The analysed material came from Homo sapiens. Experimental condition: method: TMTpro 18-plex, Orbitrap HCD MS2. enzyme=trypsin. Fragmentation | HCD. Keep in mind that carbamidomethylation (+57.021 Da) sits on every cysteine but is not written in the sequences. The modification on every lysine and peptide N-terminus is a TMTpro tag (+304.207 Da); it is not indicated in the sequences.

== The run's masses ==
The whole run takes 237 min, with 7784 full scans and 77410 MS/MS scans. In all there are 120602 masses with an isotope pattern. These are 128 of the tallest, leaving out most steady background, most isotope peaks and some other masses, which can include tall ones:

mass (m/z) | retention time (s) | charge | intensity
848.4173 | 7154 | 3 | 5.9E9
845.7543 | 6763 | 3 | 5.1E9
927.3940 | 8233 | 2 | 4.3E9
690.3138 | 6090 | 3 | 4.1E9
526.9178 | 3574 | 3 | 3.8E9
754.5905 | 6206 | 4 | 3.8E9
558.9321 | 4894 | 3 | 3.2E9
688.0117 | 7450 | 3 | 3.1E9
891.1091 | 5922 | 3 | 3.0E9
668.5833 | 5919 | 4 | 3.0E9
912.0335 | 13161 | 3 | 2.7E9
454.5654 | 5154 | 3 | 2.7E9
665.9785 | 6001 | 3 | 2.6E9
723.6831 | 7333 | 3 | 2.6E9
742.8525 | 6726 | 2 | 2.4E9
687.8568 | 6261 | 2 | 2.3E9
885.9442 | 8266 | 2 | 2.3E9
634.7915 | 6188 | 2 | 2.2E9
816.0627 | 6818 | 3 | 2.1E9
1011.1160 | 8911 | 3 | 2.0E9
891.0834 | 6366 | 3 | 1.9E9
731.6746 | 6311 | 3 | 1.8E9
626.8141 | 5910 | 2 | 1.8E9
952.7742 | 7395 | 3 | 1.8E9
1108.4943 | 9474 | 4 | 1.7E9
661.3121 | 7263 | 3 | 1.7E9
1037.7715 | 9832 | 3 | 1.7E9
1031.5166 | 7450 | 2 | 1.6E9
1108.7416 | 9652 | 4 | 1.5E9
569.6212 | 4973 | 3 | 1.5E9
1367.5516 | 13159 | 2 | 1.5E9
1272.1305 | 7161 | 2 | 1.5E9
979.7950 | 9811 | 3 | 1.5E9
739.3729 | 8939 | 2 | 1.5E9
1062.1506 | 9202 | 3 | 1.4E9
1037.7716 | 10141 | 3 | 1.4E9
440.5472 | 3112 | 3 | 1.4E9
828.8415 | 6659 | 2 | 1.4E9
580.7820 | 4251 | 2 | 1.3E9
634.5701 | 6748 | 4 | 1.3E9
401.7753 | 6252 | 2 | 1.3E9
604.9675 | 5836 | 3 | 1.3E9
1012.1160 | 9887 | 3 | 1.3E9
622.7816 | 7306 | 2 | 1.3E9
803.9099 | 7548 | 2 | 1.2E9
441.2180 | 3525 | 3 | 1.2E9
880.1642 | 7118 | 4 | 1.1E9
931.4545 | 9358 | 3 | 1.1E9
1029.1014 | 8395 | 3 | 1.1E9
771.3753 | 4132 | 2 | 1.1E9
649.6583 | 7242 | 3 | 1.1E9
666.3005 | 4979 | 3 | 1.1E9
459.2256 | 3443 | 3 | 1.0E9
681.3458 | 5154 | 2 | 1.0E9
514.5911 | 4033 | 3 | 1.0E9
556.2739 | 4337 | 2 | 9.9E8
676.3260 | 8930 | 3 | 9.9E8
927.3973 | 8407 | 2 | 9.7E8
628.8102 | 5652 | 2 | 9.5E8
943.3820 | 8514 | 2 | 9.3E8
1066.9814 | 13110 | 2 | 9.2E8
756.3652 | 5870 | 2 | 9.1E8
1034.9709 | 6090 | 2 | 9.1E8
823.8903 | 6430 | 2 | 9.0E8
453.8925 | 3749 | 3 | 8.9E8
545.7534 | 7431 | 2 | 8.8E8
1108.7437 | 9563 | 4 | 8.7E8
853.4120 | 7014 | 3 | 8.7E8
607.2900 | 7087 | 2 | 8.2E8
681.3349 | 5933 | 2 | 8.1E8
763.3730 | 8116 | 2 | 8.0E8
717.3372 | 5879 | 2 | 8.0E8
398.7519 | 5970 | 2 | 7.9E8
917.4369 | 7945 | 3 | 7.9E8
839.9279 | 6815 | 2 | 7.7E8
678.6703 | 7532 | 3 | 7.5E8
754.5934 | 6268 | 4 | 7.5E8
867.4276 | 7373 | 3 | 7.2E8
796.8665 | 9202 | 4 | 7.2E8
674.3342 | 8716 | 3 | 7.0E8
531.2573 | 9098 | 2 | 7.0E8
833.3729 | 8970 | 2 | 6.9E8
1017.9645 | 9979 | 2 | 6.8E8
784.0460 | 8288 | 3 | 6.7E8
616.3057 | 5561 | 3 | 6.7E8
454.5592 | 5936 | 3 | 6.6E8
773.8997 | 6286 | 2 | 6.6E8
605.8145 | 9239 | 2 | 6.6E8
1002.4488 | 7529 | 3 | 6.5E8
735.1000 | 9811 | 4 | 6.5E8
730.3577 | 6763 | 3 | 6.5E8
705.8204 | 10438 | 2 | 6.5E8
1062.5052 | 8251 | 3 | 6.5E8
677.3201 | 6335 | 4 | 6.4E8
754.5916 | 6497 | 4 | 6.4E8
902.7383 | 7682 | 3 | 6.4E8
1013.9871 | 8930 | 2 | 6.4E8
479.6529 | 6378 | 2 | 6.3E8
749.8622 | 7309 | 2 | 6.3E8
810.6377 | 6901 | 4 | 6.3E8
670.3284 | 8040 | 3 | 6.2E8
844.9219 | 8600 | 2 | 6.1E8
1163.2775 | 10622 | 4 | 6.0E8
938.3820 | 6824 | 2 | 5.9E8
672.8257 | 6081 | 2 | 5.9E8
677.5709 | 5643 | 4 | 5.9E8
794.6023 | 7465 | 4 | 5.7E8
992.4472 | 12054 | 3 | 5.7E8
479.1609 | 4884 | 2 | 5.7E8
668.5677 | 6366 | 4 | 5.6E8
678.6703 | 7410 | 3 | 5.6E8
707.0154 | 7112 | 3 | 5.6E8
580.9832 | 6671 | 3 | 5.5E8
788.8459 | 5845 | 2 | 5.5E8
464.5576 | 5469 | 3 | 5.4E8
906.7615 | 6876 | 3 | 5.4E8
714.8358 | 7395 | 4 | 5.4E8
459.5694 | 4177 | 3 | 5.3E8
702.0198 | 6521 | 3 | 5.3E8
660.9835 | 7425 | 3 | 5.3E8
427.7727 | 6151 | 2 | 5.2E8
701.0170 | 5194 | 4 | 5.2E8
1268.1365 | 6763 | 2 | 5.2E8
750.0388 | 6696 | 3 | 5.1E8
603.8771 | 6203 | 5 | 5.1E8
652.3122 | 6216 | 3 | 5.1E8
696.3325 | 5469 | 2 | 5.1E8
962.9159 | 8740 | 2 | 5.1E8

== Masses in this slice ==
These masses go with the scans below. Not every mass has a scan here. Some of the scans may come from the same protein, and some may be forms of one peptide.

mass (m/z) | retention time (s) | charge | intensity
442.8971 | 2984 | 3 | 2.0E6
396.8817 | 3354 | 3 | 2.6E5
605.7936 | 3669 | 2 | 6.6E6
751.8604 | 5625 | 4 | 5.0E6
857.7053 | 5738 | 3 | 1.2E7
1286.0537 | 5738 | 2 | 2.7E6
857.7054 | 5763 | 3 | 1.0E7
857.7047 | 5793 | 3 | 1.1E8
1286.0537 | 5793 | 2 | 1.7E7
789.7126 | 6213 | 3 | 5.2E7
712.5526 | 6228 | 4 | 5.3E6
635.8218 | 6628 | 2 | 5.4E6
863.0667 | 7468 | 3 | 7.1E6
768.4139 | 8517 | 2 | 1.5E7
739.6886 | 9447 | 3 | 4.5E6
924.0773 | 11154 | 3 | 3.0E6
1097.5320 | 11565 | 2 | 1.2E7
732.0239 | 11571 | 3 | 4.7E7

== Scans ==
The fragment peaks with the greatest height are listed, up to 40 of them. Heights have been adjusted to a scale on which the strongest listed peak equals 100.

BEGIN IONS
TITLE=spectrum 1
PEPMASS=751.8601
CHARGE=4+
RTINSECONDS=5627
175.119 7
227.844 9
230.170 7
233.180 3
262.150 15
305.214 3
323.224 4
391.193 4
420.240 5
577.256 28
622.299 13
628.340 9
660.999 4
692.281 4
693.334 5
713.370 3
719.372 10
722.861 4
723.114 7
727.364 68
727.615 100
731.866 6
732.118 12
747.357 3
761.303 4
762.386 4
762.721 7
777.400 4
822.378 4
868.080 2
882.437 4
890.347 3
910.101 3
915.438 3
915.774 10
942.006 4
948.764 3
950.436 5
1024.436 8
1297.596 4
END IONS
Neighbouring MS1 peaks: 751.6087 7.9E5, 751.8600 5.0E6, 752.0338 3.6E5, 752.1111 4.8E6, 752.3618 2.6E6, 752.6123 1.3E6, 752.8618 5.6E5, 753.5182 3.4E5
Peptide call: DSDAESDAGKKES(ph)DGEESR [confident, 99%]
Fragment ions: 175.119 [y1], 262.150 [y2], 391.193 [y3], 577.256 [y5], 692.281 [y6], 660.999 [y12³⁺], 420.240 [b1], 622.299 [b3], 693.334 [b4], 822.378 [b5], 1024.436 [b7], 761.303 [y7-H3PO4], 890.347 [y8-H3PO4], 942.006 [y12-H3PO4²⁺], 727.364 [parent-H3PO4⁴⁺], 747.357 [parent-H2O⁴⁺], 305.214 [intact tag], 727.615 [parent-H3PO4⁴⁺ iso1]

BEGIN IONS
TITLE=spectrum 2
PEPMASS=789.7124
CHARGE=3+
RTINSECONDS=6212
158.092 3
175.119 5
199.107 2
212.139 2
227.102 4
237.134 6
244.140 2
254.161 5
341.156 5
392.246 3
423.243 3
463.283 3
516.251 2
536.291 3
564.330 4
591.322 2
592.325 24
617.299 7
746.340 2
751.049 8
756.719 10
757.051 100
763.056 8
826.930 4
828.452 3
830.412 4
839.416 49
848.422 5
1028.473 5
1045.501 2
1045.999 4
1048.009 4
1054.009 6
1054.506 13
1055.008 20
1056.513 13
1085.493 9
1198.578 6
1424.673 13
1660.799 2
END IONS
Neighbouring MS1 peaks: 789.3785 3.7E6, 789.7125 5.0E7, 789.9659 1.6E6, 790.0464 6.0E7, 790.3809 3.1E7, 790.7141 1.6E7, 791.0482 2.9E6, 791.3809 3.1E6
Peptide call: SAEPRPELGPGQETGTNS(ph)R [fairly confident, 90%] or SAEPRPELGPGQETGT(ph)NSR [doubtful, 5%]
Fragment ions, taking the likeliest candidate: 175.119 [y1], 392.246 [b1], 463.283 [b2], 592.325 [b3], 423.243 [b5²⁺], 536.291 [b7²⁺], 826.930 [b13²⁺], 158.092 [y1-NH3], 244.140 [y2-H3PO4], 516.251 [y5-H3PO4], 617.299 [y6-H3PO4], 746.340 [y7-H3PO4], 1028.473 [y10-H3PO4], 1085.493 [y11-H3PO4], 1198.578 [y12-H3PO4], 1424.673 [y14-H3PO4], 839.416 [y16-H3PO4²⁺], 828.452 [b5-NH3], 564.330 [a3], 757.051 [parent-H3PO4³⁺], 199.107 [internal EP-CO], 227.102 [internal EP], 254.161 [internal PR]

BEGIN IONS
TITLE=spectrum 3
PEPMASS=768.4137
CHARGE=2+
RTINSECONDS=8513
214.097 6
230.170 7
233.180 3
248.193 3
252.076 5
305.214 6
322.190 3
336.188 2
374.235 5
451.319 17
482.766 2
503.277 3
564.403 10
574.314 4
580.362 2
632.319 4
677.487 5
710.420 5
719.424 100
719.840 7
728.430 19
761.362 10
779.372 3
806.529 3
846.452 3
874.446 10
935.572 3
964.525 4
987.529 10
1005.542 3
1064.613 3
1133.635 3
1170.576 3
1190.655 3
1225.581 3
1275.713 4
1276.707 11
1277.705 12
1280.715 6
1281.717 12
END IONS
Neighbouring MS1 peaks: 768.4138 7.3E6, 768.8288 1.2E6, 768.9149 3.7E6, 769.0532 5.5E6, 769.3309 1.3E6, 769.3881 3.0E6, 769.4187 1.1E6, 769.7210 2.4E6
Peptide call: ES(ph)EELLK [tentative, 45%] or ES(ph)EEILK [tentative, 45%] or S(ph)EEELLK [doubtful, 5%]
Fragment ions, taking the likeliest candidate: 451.319 [y1], 564.403 [y2], 677.487 [y3], 806.529 [y4], 935.572 [y5], 503.277 [b2-H3PO4], 632.319 [b3-H3PO4], 761.362 [b4-H3PO4], 874.446 [b5-H3PO4], 987.529 [b6-H3PO4], 719.424 [parent-H3PO4²⁺], 305.214 [intact tag]

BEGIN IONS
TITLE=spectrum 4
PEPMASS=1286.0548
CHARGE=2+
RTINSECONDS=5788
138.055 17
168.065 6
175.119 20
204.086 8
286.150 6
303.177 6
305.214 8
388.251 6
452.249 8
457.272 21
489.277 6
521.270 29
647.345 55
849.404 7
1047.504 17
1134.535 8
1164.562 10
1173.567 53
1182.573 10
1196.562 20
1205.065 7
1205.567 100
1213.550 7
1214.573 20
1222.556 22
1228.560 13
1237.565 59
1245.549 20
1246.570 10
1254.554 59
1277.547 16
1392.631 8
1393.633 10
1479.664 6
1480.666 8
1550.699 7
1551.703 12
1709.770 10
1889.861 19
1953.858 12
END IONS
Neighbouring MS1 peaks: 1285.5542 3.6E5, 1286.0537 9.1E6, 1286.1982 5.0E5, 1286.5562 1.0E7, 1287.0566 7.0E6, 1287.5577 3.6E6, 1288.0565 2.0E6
Peptide call: M(ox)S(ph)PM(ox)GTASGSNSPTSDSASVQR [confident, 98%]
Fragment ions: 175.119 [y1], 303.177 [y2], 489.277 [y4], 647.345 [y6], 849.404 [y8], 1047.504 [y10], 1134.535 [y11], 1392.631 [y14], 1479.664 [y15], 1550.699 [y16], 452.249 [b1], 286.150 [y2-NH3], 521.270 [b2-H3PO4], 1277.547 [parent-NH3²⁺], 305.214 [intact tag], 1393.633 [y14 iso1], 1480.666 [y15 iso1], 1551.703 [y16 iso1]

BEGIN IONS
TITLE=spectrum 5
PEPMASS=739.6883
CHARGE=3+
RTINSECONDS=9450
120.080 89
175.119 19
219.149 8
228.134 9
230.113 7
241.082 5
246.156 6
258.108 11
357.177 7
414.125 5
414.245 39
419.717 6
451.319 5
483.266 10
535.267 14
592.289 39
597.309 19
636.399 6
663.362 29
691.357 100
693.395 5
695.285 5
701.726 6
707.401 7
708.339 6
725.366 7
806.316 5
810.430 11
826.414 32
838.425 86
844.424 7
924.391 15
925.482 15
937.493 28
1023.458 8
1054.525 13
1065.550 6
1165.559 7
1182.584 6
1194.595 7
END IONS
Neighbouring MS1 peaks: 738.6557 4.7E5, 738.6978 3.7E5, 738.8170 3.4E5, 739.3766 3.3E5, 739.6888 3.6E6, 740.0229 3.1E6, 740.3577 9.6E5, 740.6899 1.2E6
Peptide call: DDGVFVQEVTQNS(ph)PAAR [confident, 99%]
Fragment ions: 175.119 [y1], 246.156 [y2], 414.245 [y4], 695.285 [y6], 924.391 [y8], 1023.458 [y9], 535.267 [b2], 592.289 [b3], 691.357 [b4], 838.425 [b5], 937.493 [b6], 1065.550 [b7], 1194.595 [b8], 483.266 [y5-H3PO4], 597.309 [y6-H3PO4], 725.366 [y7-H3PO4], 806.316 [y7-NH3], 826.414 [y8-H3PO4], 925.482 [y9-H3PO4], 1054.525 [y10-H3PO4], 1182.584 [y11-H3PO4], 663.362 [a4], 810.430 [a5], 228.134 [internal VQ], 230.113 [internal TQ], 258.108 [internal QE], 357.177 [internal VQE], 120.080 [immonium F]

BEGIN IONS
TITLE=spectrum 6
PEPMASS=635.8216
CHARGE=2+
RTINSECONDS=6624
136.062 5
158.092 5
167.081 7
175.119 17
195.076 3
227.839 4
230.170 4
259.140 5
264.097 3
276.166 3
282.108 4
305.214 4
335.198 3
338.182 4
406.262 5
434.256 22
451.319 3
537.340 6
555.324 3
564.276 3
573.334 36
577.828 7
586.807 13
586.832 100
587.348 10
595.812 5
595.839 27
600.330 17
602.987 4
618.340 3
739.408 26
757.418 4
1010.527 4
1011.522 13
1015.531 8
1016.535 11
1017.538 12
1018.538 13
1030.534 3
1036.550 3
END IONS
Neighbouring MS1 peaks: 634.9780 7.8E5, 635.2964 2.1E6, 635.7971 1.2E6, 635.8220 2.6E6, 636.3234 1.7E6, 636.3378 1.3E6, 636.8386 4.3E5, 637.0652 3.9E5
Peptide call: EPS(ph)PSLTR [fairly confident, 95%]
Fragment ions: 175.119 [y1], 276.166 [y2], 573.334 [y5], 434.256 [b1], 158.092 [y1-NH3], 259.140 [y2-NH3], 555.324 [y5-H2O], 739.408 [y7-H3PO4], 600.330 [b3-H3PO4], 406.262 [a1], 586.832 [parent-H3PO4²⁺], 305.214 [intact tag]

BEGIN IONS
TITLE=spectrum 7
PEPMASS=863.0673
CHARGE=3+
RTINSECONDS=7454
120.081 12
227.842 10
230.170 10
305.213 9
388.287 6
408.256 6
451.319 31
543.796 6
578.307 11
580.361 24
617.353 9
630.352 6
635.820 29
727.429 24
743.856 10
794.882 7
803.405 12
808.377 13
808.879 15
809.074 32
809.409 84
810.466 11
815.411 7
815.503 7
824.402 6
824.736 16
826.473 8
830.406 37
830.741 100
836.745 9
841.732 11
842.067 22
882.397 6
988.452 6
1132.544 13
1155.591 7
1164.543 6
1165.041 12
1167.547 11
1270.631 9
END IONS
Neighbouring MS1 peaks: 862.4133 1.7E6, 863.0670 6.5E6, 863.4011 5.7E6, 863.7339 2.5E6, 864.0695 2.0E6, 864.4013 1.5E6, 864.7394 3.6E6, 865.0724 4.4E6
Peptide call: REGPVGGES(ph)DSEEM(ox)FEK [confident, 99%]
Fragment ions: 451.319 [y1], 580.361 [y2], 727.429 [y3], 1132.544 [y6], 543.796 [b8²⁺], 810.466 [y4-CH4SO], 630.352 [b3-NH3], 826.473 [b5-NH3], 578.307 [b9-H3PO4²⁺], 1270.631 [b10-H3PO4], 635.820 [b10-H3PO4²⁺], 743.856 [b12-H3PO4²⁺], 808.377 [b13-H3PO4²⁺], 830.406 [parent-H3PO4³⁺], 841.732 [parent-CH4SO³⁺], 120.081 [immonium F], 305.213 [intact tag], 808.879 [b13-H3PO4²⁺ iso1], 830.741 [parent-H3PO4³⁺ iso1], 842.067 [parent-CH4SO³⁺ iso1]

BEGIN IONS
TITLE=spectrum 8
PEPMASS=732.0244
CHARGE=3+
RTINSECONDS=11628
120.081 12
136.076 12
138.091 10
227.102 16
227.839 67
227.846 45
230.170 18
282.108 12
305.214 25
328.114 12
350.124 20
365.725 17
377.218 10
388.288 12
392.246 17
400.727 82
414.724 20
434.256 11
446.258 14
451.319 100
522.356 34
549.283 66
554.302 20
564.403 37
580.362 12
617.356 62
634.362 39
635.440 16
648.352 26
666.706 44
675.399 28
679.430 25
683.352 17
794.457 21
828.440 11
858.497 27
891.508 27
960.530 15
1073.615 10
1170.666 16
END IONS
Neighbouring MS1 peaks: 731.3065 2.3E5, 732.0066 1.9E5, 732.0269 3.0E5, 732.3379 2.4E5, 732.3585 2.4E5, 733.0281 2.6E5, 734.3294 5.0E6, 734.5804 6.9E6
Peptide call: EDVT(ph)PPLS(ph)PDDLK [confident, 99%]
Fragment ions: 451.319 [y1], 564.403 [y2], 679.430 [y3], 794.457 [y4], 891.508 [y5], 446.258 [y5²⁺], 683.352 [y9²⁺], 434.256 [b1], 549.283 [b2], 648.352 [b3], 960.530 [y6-H3PO4], 1073.615 [y7-H3PO4], 1170.666 [y8-H3PO4], 634.362 [y9-H3PO4²⁺], 828.440 [b5-H3PO4], 328.114 [internal PDD], 305.214 [intact tag]

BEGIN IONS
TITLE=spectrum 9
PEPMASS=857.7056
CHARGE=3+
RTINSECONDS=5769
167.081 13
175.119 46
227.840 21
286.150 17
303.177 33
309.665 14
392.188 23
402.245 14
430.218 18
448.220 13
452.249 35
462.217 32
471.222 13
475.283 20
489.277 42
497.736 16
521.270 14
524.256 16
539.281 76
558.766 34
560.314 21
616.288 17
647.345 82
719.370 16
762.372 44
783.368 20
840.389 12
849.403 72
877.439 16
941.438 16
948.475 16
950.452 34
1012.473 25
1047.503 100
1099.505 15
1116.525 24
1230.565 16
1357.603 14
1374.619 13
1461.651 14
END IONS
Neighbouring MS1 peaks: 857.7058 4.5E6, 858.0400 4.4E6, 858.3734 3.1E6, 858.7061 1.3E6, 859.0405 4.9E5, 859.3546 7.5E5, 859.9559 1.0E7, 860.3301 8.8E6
Same neutral mass as scan 4, at another charge and at about the same time. A modification may sit on another residue here, which would move the fragments between the two sites. Recurring here: that scan's b1, y1, y2, y4, y6, y8 and y10.
Peptide call: M(ox)SPM(ox)GTASGSNS(ph)PTSDSASVQR [confident, 98%]
Fragment ions: 175.119 [y1], 303.177 [y2], 402.245 [y3], 489.277 [y4], 560.314 [y5], 647.345 [y6], 762.372 [y7], 849.403 [y8], 950.452 [y9], 1047.503 [y10], 524.256 [y10²⁺], 452.249 [b1], 539.281 [b2], 783.368 [b4], 840.389 [b5], 941.438 [b6], 1012.473 [b7], 1099.505 [b8], 1357.603 [b11], 286.150 [y2-NH3], 1116.525 [y11-H3PO4], 558.766 [y11-H3PO4²⁺], 1230.565 [y12-H3PO4], 1374.619 [y14-H3PO4], 1461.651 [y15-H3PO4], 475.283 [b2-CH4SO], 521.270 [b2-H2O], 719.370 [b4-CH4SO], 877.439 [b6-CH4SO], 948.475 [b7-CH4SO]

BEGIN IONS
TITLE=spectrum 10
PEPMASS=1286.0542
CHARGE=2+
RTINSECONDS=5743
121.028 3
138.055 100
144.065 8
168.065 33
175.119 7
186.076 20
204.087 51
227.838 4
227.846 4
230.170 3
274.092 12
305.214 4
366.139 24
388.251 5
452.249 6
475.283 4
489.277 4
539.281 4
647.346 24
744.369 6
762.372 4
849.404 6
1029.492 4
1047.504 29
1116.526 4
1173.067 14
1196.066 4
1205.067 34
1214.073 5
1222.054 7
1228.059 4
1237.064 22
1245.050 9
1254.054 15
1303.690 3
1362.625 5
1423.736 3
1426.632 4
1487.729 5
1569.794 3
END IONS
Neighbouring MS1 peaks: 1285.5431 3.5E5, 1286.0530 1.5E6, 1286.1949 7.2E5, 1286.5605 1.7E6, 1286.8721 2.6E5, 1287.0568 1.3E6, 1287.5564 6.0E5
The same neutral mass as scan 9, at another charge and at about the same time. Recurring here: that scan's b1, b2, y1, y4, y6, y7, y8 and y10.
Peptide call: M(ox)SPM(ox)GTASGSNS(ph)PTSDSASVQR [fairly confident, 85%]
Fragment ions: 175.119 [y1], 489.277 [y4], 647.346 [y6], 762.372 [y7], 849.404 [y8], 1047.504 [y10], 452.249 [b1], 539.281 [b2], 744.369 [y7-H2O], 1029.492 [y10-H2O], 1116.526 [y11-H3PO4], 475.283 [b2-CH4SO], 1426.632 [b12-H3PO4], 1237.064 [parent-H3PO4²⁺], 1254.054 [parent-CH4SO²⁺], 305.214 [intact tag]

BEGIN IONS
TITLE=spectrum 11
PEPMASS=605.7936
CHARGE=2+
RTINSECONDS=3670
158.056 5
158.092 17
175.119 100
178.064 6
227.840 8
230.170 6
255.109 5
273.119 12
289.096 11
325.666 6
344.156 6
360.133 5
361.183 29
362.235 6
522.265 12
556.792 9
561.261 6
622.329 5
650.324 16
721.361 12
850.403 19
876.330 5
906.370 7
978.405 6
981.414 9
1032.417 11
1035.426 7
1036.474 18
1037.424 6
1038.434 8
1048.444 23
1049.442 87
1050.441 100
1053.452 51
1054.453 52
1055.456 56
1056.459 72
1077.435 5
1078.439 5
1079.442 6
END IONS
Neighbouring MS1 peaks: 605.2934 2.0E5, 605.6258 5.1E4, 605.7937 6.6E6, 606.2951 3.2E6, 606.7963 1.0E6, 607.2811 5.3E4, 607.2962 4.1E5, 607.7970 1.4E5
Peptide call: GCQAEADR [confident, 99%]
Fragment ions: 175.119 [y1], 361.183 [y3], 561.261 [y5], 362.235 [b1], 522.265 [b2], 650.324 [b3], 721.361 [b4], 850.403 [b5], 1036.474 [b7], 158.092 [y1-NH3], 273.119 [y2-NH3], 344.156 [y3-NH3], 622.329 [a3], 360.133 [internal CQA]

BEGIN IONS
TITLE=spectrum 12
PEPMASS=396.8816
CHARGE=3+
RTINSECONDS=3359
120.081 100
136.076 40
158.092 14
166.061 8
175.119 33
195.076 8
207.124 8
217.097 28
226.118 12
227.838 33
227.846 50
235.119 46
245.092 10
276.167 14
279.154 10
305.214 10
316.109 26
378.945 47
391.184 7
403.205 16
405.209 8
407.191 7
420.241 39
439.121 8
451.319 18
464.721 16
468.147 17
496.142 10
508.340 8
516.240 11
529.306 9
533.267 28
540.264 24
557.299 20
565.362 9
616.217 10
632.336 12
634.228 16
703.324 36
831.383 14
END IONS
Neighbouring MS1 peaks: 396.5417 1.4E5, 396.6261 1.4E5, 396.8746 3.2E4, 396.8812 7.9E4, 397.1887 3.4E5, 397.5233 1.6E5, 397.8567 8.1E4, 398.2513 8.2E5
Peptide call: DHVQETR [confident, 99%]
Fragment ions: 175.119 [y1], 276.167 [y2], 405.209 [y3], 533.267 [y4], 632.336 [y5], 420.241 [b1], 557.299 [b2], 279.154 [b2²⁺], 158.092 [y1-NH3], 516.240 [y4-NH3], 529.306 [a2], 305.214 [intact tag]

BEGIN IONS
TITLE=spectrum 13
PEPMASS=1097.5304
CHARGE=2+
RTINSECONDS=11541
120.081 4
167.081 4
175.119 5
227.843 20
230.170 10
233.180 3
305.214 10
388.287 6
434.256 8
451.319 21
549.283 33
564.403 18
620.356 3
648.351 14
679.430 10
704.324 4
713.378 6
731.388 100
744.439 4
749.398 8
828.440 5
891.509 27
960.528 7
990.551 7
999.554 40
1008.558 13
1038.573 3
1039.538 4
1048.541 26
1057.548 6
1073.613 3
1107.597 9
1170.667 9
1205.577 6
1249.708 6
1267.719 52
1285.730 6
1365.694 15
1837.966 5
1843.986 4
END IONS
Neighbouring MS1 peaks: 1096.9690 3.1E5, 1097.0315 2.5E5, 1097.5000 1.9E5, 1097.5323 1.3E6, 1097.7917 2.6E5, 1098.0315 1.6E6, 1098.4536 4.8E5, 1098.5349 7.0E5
Same neutral mass as scan 8, at another charge. Shared peaks include that scan's b1, b2, b3, y1, y2, y3 and y5.
Peptide call: EDVT(ph)PPLS(ph)PDDLK [confident, 99%]
Fragment ions: 451.319 [y1], 564.403 [y2], 679.430 [y3], 891.509 [y5], 1365.694 [y9], 434.256 [b1], 549.283 [b2], 648.351 [b3], 960.528 [y6-H3PO4], 1073.613 [y7-H3PO4], 1170.667 [y8-H3PO4], 1267.719 [y9-H3PO4], 731.388 [b4-H3PO4], 828.440 [b5-H3PO4], 1038.573 [b7-H3PO4], 1205.577 [b8-H3PO4], 620.356 [a3], 1048.541 [parent-H3PO4²⁺], 305.214 [intact tag]

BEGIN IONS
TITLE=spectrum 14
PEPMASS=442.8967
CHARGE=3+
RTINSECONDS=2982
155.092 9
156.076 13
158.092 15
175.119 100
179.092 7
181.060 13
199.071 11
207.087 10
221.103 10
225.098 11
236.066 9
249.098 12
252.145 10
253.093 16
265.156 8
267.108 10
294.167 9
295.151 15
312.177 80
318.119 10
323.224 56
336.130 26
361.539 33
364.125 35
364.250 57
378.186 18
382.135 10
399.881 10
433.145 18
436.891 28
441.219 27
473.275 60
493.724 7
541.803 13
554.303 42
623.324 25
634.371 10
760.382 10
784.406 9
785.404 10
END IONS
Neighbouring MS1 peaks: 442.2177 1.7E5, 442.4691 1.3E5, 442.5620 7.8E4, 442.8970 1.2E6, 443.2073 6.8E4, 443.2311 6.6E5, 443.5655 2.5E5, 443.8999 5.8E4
Peptide call: EDHSLEHR [tentative, 60%]
Fragment ions: 175.119 [y1], 312.177 [y2], 441.219 [y3], 554.303 [y4], 158.092 [y1-NH3], 294.167 [y2-H2O], 295.151 [y2-NH3], 623.324 [y5-H2O], 760.382 [y6-H2O], 378.186 [b4-H2O²⁺], 436.891 [parent-H2O³⁺], 207.087 [internal HS-H2O], 225.098 [internal HS], 249.098 [internal EH-H2O], 253.093 [internal DH], 267.108 [internal EH]

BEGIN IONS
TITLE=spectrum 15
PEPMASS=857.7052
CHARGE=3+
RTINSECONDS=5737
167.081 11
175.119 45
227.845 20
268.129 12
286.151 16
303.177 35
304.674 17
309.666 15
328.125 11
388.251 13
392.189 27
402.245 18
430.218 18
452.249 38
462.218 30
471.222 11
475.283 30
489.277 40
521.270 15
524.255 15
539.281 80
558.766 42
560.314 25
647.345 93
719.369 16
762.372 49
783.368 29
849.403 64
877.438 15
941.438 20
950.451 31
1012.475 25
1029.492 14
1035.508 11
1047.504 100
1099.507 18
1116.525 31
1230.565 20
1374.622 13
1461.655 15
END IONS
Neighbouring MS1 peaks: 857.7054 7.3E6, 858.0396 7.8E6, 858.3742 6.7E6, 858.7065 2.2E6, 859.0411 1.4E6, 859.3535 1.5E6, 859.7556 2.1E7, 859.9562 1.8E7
The same neutral mass as scan 10, in a different charge state and at about the same time. Recurring here: that scan's b1, b2, y1, y4, y6, y7, y8 and y10.
Peptide call: M(ox)SPM(ox)GTASGSNS(ph)PTSDSASVQR [confident, 98%]
Fragment ions: 175.119 [y1], 303.177 [y2], 402.245 [y3], 489.277 [y4], 560.314 [y5], 647.345 [y6], 762.372 [y7], 849.403 [y8], 950.451 [y9], 1047.504 [y10], 524.255 [y10²⁺], 452.249 [b1], 539.281 [b2], 783.368 [b4], 941.438 [b6], 1012.475 [b7], 1099.507 [b8], 286.151 [y2-NH3], 1029.492 [y10-H2O], 1116.525 [y11-H3PO4], 558.766 [y11-H3PO4²⁺], 1230.565 [y12-H3PO4], 1374.622 [y14-H3PO4], 1461.655 [y15-H3PO4], 475.283 [b2-CH4SO], 521.270 [b2-H2O], 719.369 [b4-CH4SO], 877.438 [b6-CH4SO], 1035.508 [b8-CH4SO]

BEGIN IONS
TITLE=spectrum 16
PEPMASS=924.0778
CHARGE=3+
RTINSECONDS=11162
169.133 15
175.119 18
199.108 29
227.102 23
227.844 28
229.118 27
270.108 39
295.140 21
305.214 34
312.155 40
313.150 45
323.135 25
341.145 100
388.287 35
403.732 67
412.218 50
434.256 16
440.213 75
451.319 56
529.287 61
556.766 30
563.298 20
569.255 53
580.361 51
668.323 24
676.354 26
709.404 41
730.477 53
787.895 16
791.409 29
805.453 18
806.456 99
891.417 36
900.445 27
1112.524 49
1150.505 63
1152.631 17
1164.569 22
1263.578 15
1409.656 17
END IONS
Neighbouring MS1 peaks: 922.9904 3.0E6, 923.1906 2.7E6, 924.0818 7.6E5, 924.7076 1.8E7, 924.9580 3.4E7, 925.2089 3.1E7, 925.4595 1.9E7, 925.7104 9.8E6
Peptide call: EELDEDDIIS(ph)DPDSHFPAWR [confident, 99%]
Fragment ions: 175.119 [y1], 529.287 [y4], 676.354 [y5], 900.445 [y7], 1112.524 [y9], 556.766 [y9²⁺], 434.256 [b1], 563.298 [b2], 791.409 [b4], 1150.505 [b7], 1263.578 [b8], 1409.656 [y12-H3PO4], 891.417 [parent-H3PO4³⁺], 305.214 [intact tag]

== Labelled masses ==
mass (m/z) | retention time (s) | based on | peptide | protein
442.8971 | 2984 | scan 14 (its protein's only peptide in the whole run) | EDHSLEHR (uncertain) | GABARAPL2, if the peptide is right (rests on one peptide)
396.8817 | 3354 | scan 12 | DHVQETR | RRP12
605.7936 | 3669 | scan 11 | GCQAEADR | RRP12
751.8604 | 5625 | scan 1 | DSDAESDAGKKES(ph)DGEESR | MTCL1
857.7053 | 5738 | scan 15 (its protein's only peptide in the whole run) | M(ox)SPM(ox)GTASGSNS(ph)PTSDSASVQR | ZFAND5 (rests on one peptide)
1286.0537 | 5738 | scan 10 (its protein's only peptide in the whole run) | M(ox)SPM(ox)GTASGSNS(ph)PTSDSASVQR | ZFAND5 (rests on one peptide)
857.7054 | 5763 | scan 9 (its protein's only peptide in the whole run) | M(ox)SPM(ox)GTASGSNS(ph)PTSDSASVQR | ZFAND5 (rests on one peptide)
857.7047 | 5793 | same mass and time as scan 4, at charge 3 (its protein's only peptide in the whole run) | M(ox)S(ph)PM(ox)GTASGSNSPTSDSASVQR | ZFAND5 (rests on one peptide)
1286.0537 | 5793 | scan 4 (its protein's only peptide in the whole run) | M(ox)S(ph)PM(ox)GTASGSNSPTSDSASVQR | ZFAND5 (rests on one peptide)
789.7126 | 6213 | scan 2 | SAEPRPELGPGQETGTNS(ph)R (site uncertain) | MTCL1
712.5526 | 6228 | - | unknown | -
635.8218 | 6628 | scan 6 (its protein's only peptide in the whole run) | EPS(ph)PSLTR | PLD5 (rests on one peptide)
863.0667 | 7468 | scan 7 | REGPVGGES(ph)DSEEM(ox)FEK | MTCL1
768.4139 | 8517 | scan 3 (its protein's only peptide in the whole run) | ES(ph)EELLK (I or L uncertain) | CCP110 (or a close relative) (rests on one peptide)
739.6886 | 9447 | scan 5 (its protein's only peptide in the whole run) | DDGVFVQEVTQNS(ph)PAAR | AHNAK (rests on one peptide)
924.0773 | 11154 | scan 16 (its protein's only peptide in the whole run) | EELDEDDIIS(ph)DPDSHFPAWR | RPAP2 (rests on one peptide)
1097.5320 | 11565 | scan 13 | EDVT(ph)PPLS(ph)PDDLK | MTCL1
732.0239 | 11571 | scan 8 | EDVT(ph)PPLS(ph)PDDLK | MTCL1

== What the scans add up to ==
- Scans 1, 2, 7, 8 and 13: 4 peptides of Microtubule cross-linking factor 1 (MTCL1, Q9Y4B5). These scans cover residues 744-762, 768-784, 1414-1426 and 1791-1809 of its 1905 residues.
- Scans 11 and 12: 2 peptides of RRP12-like protein (RRP12, Q5JTH9). These scans cover residues 575-581 and 672-679 of its 1297 residues.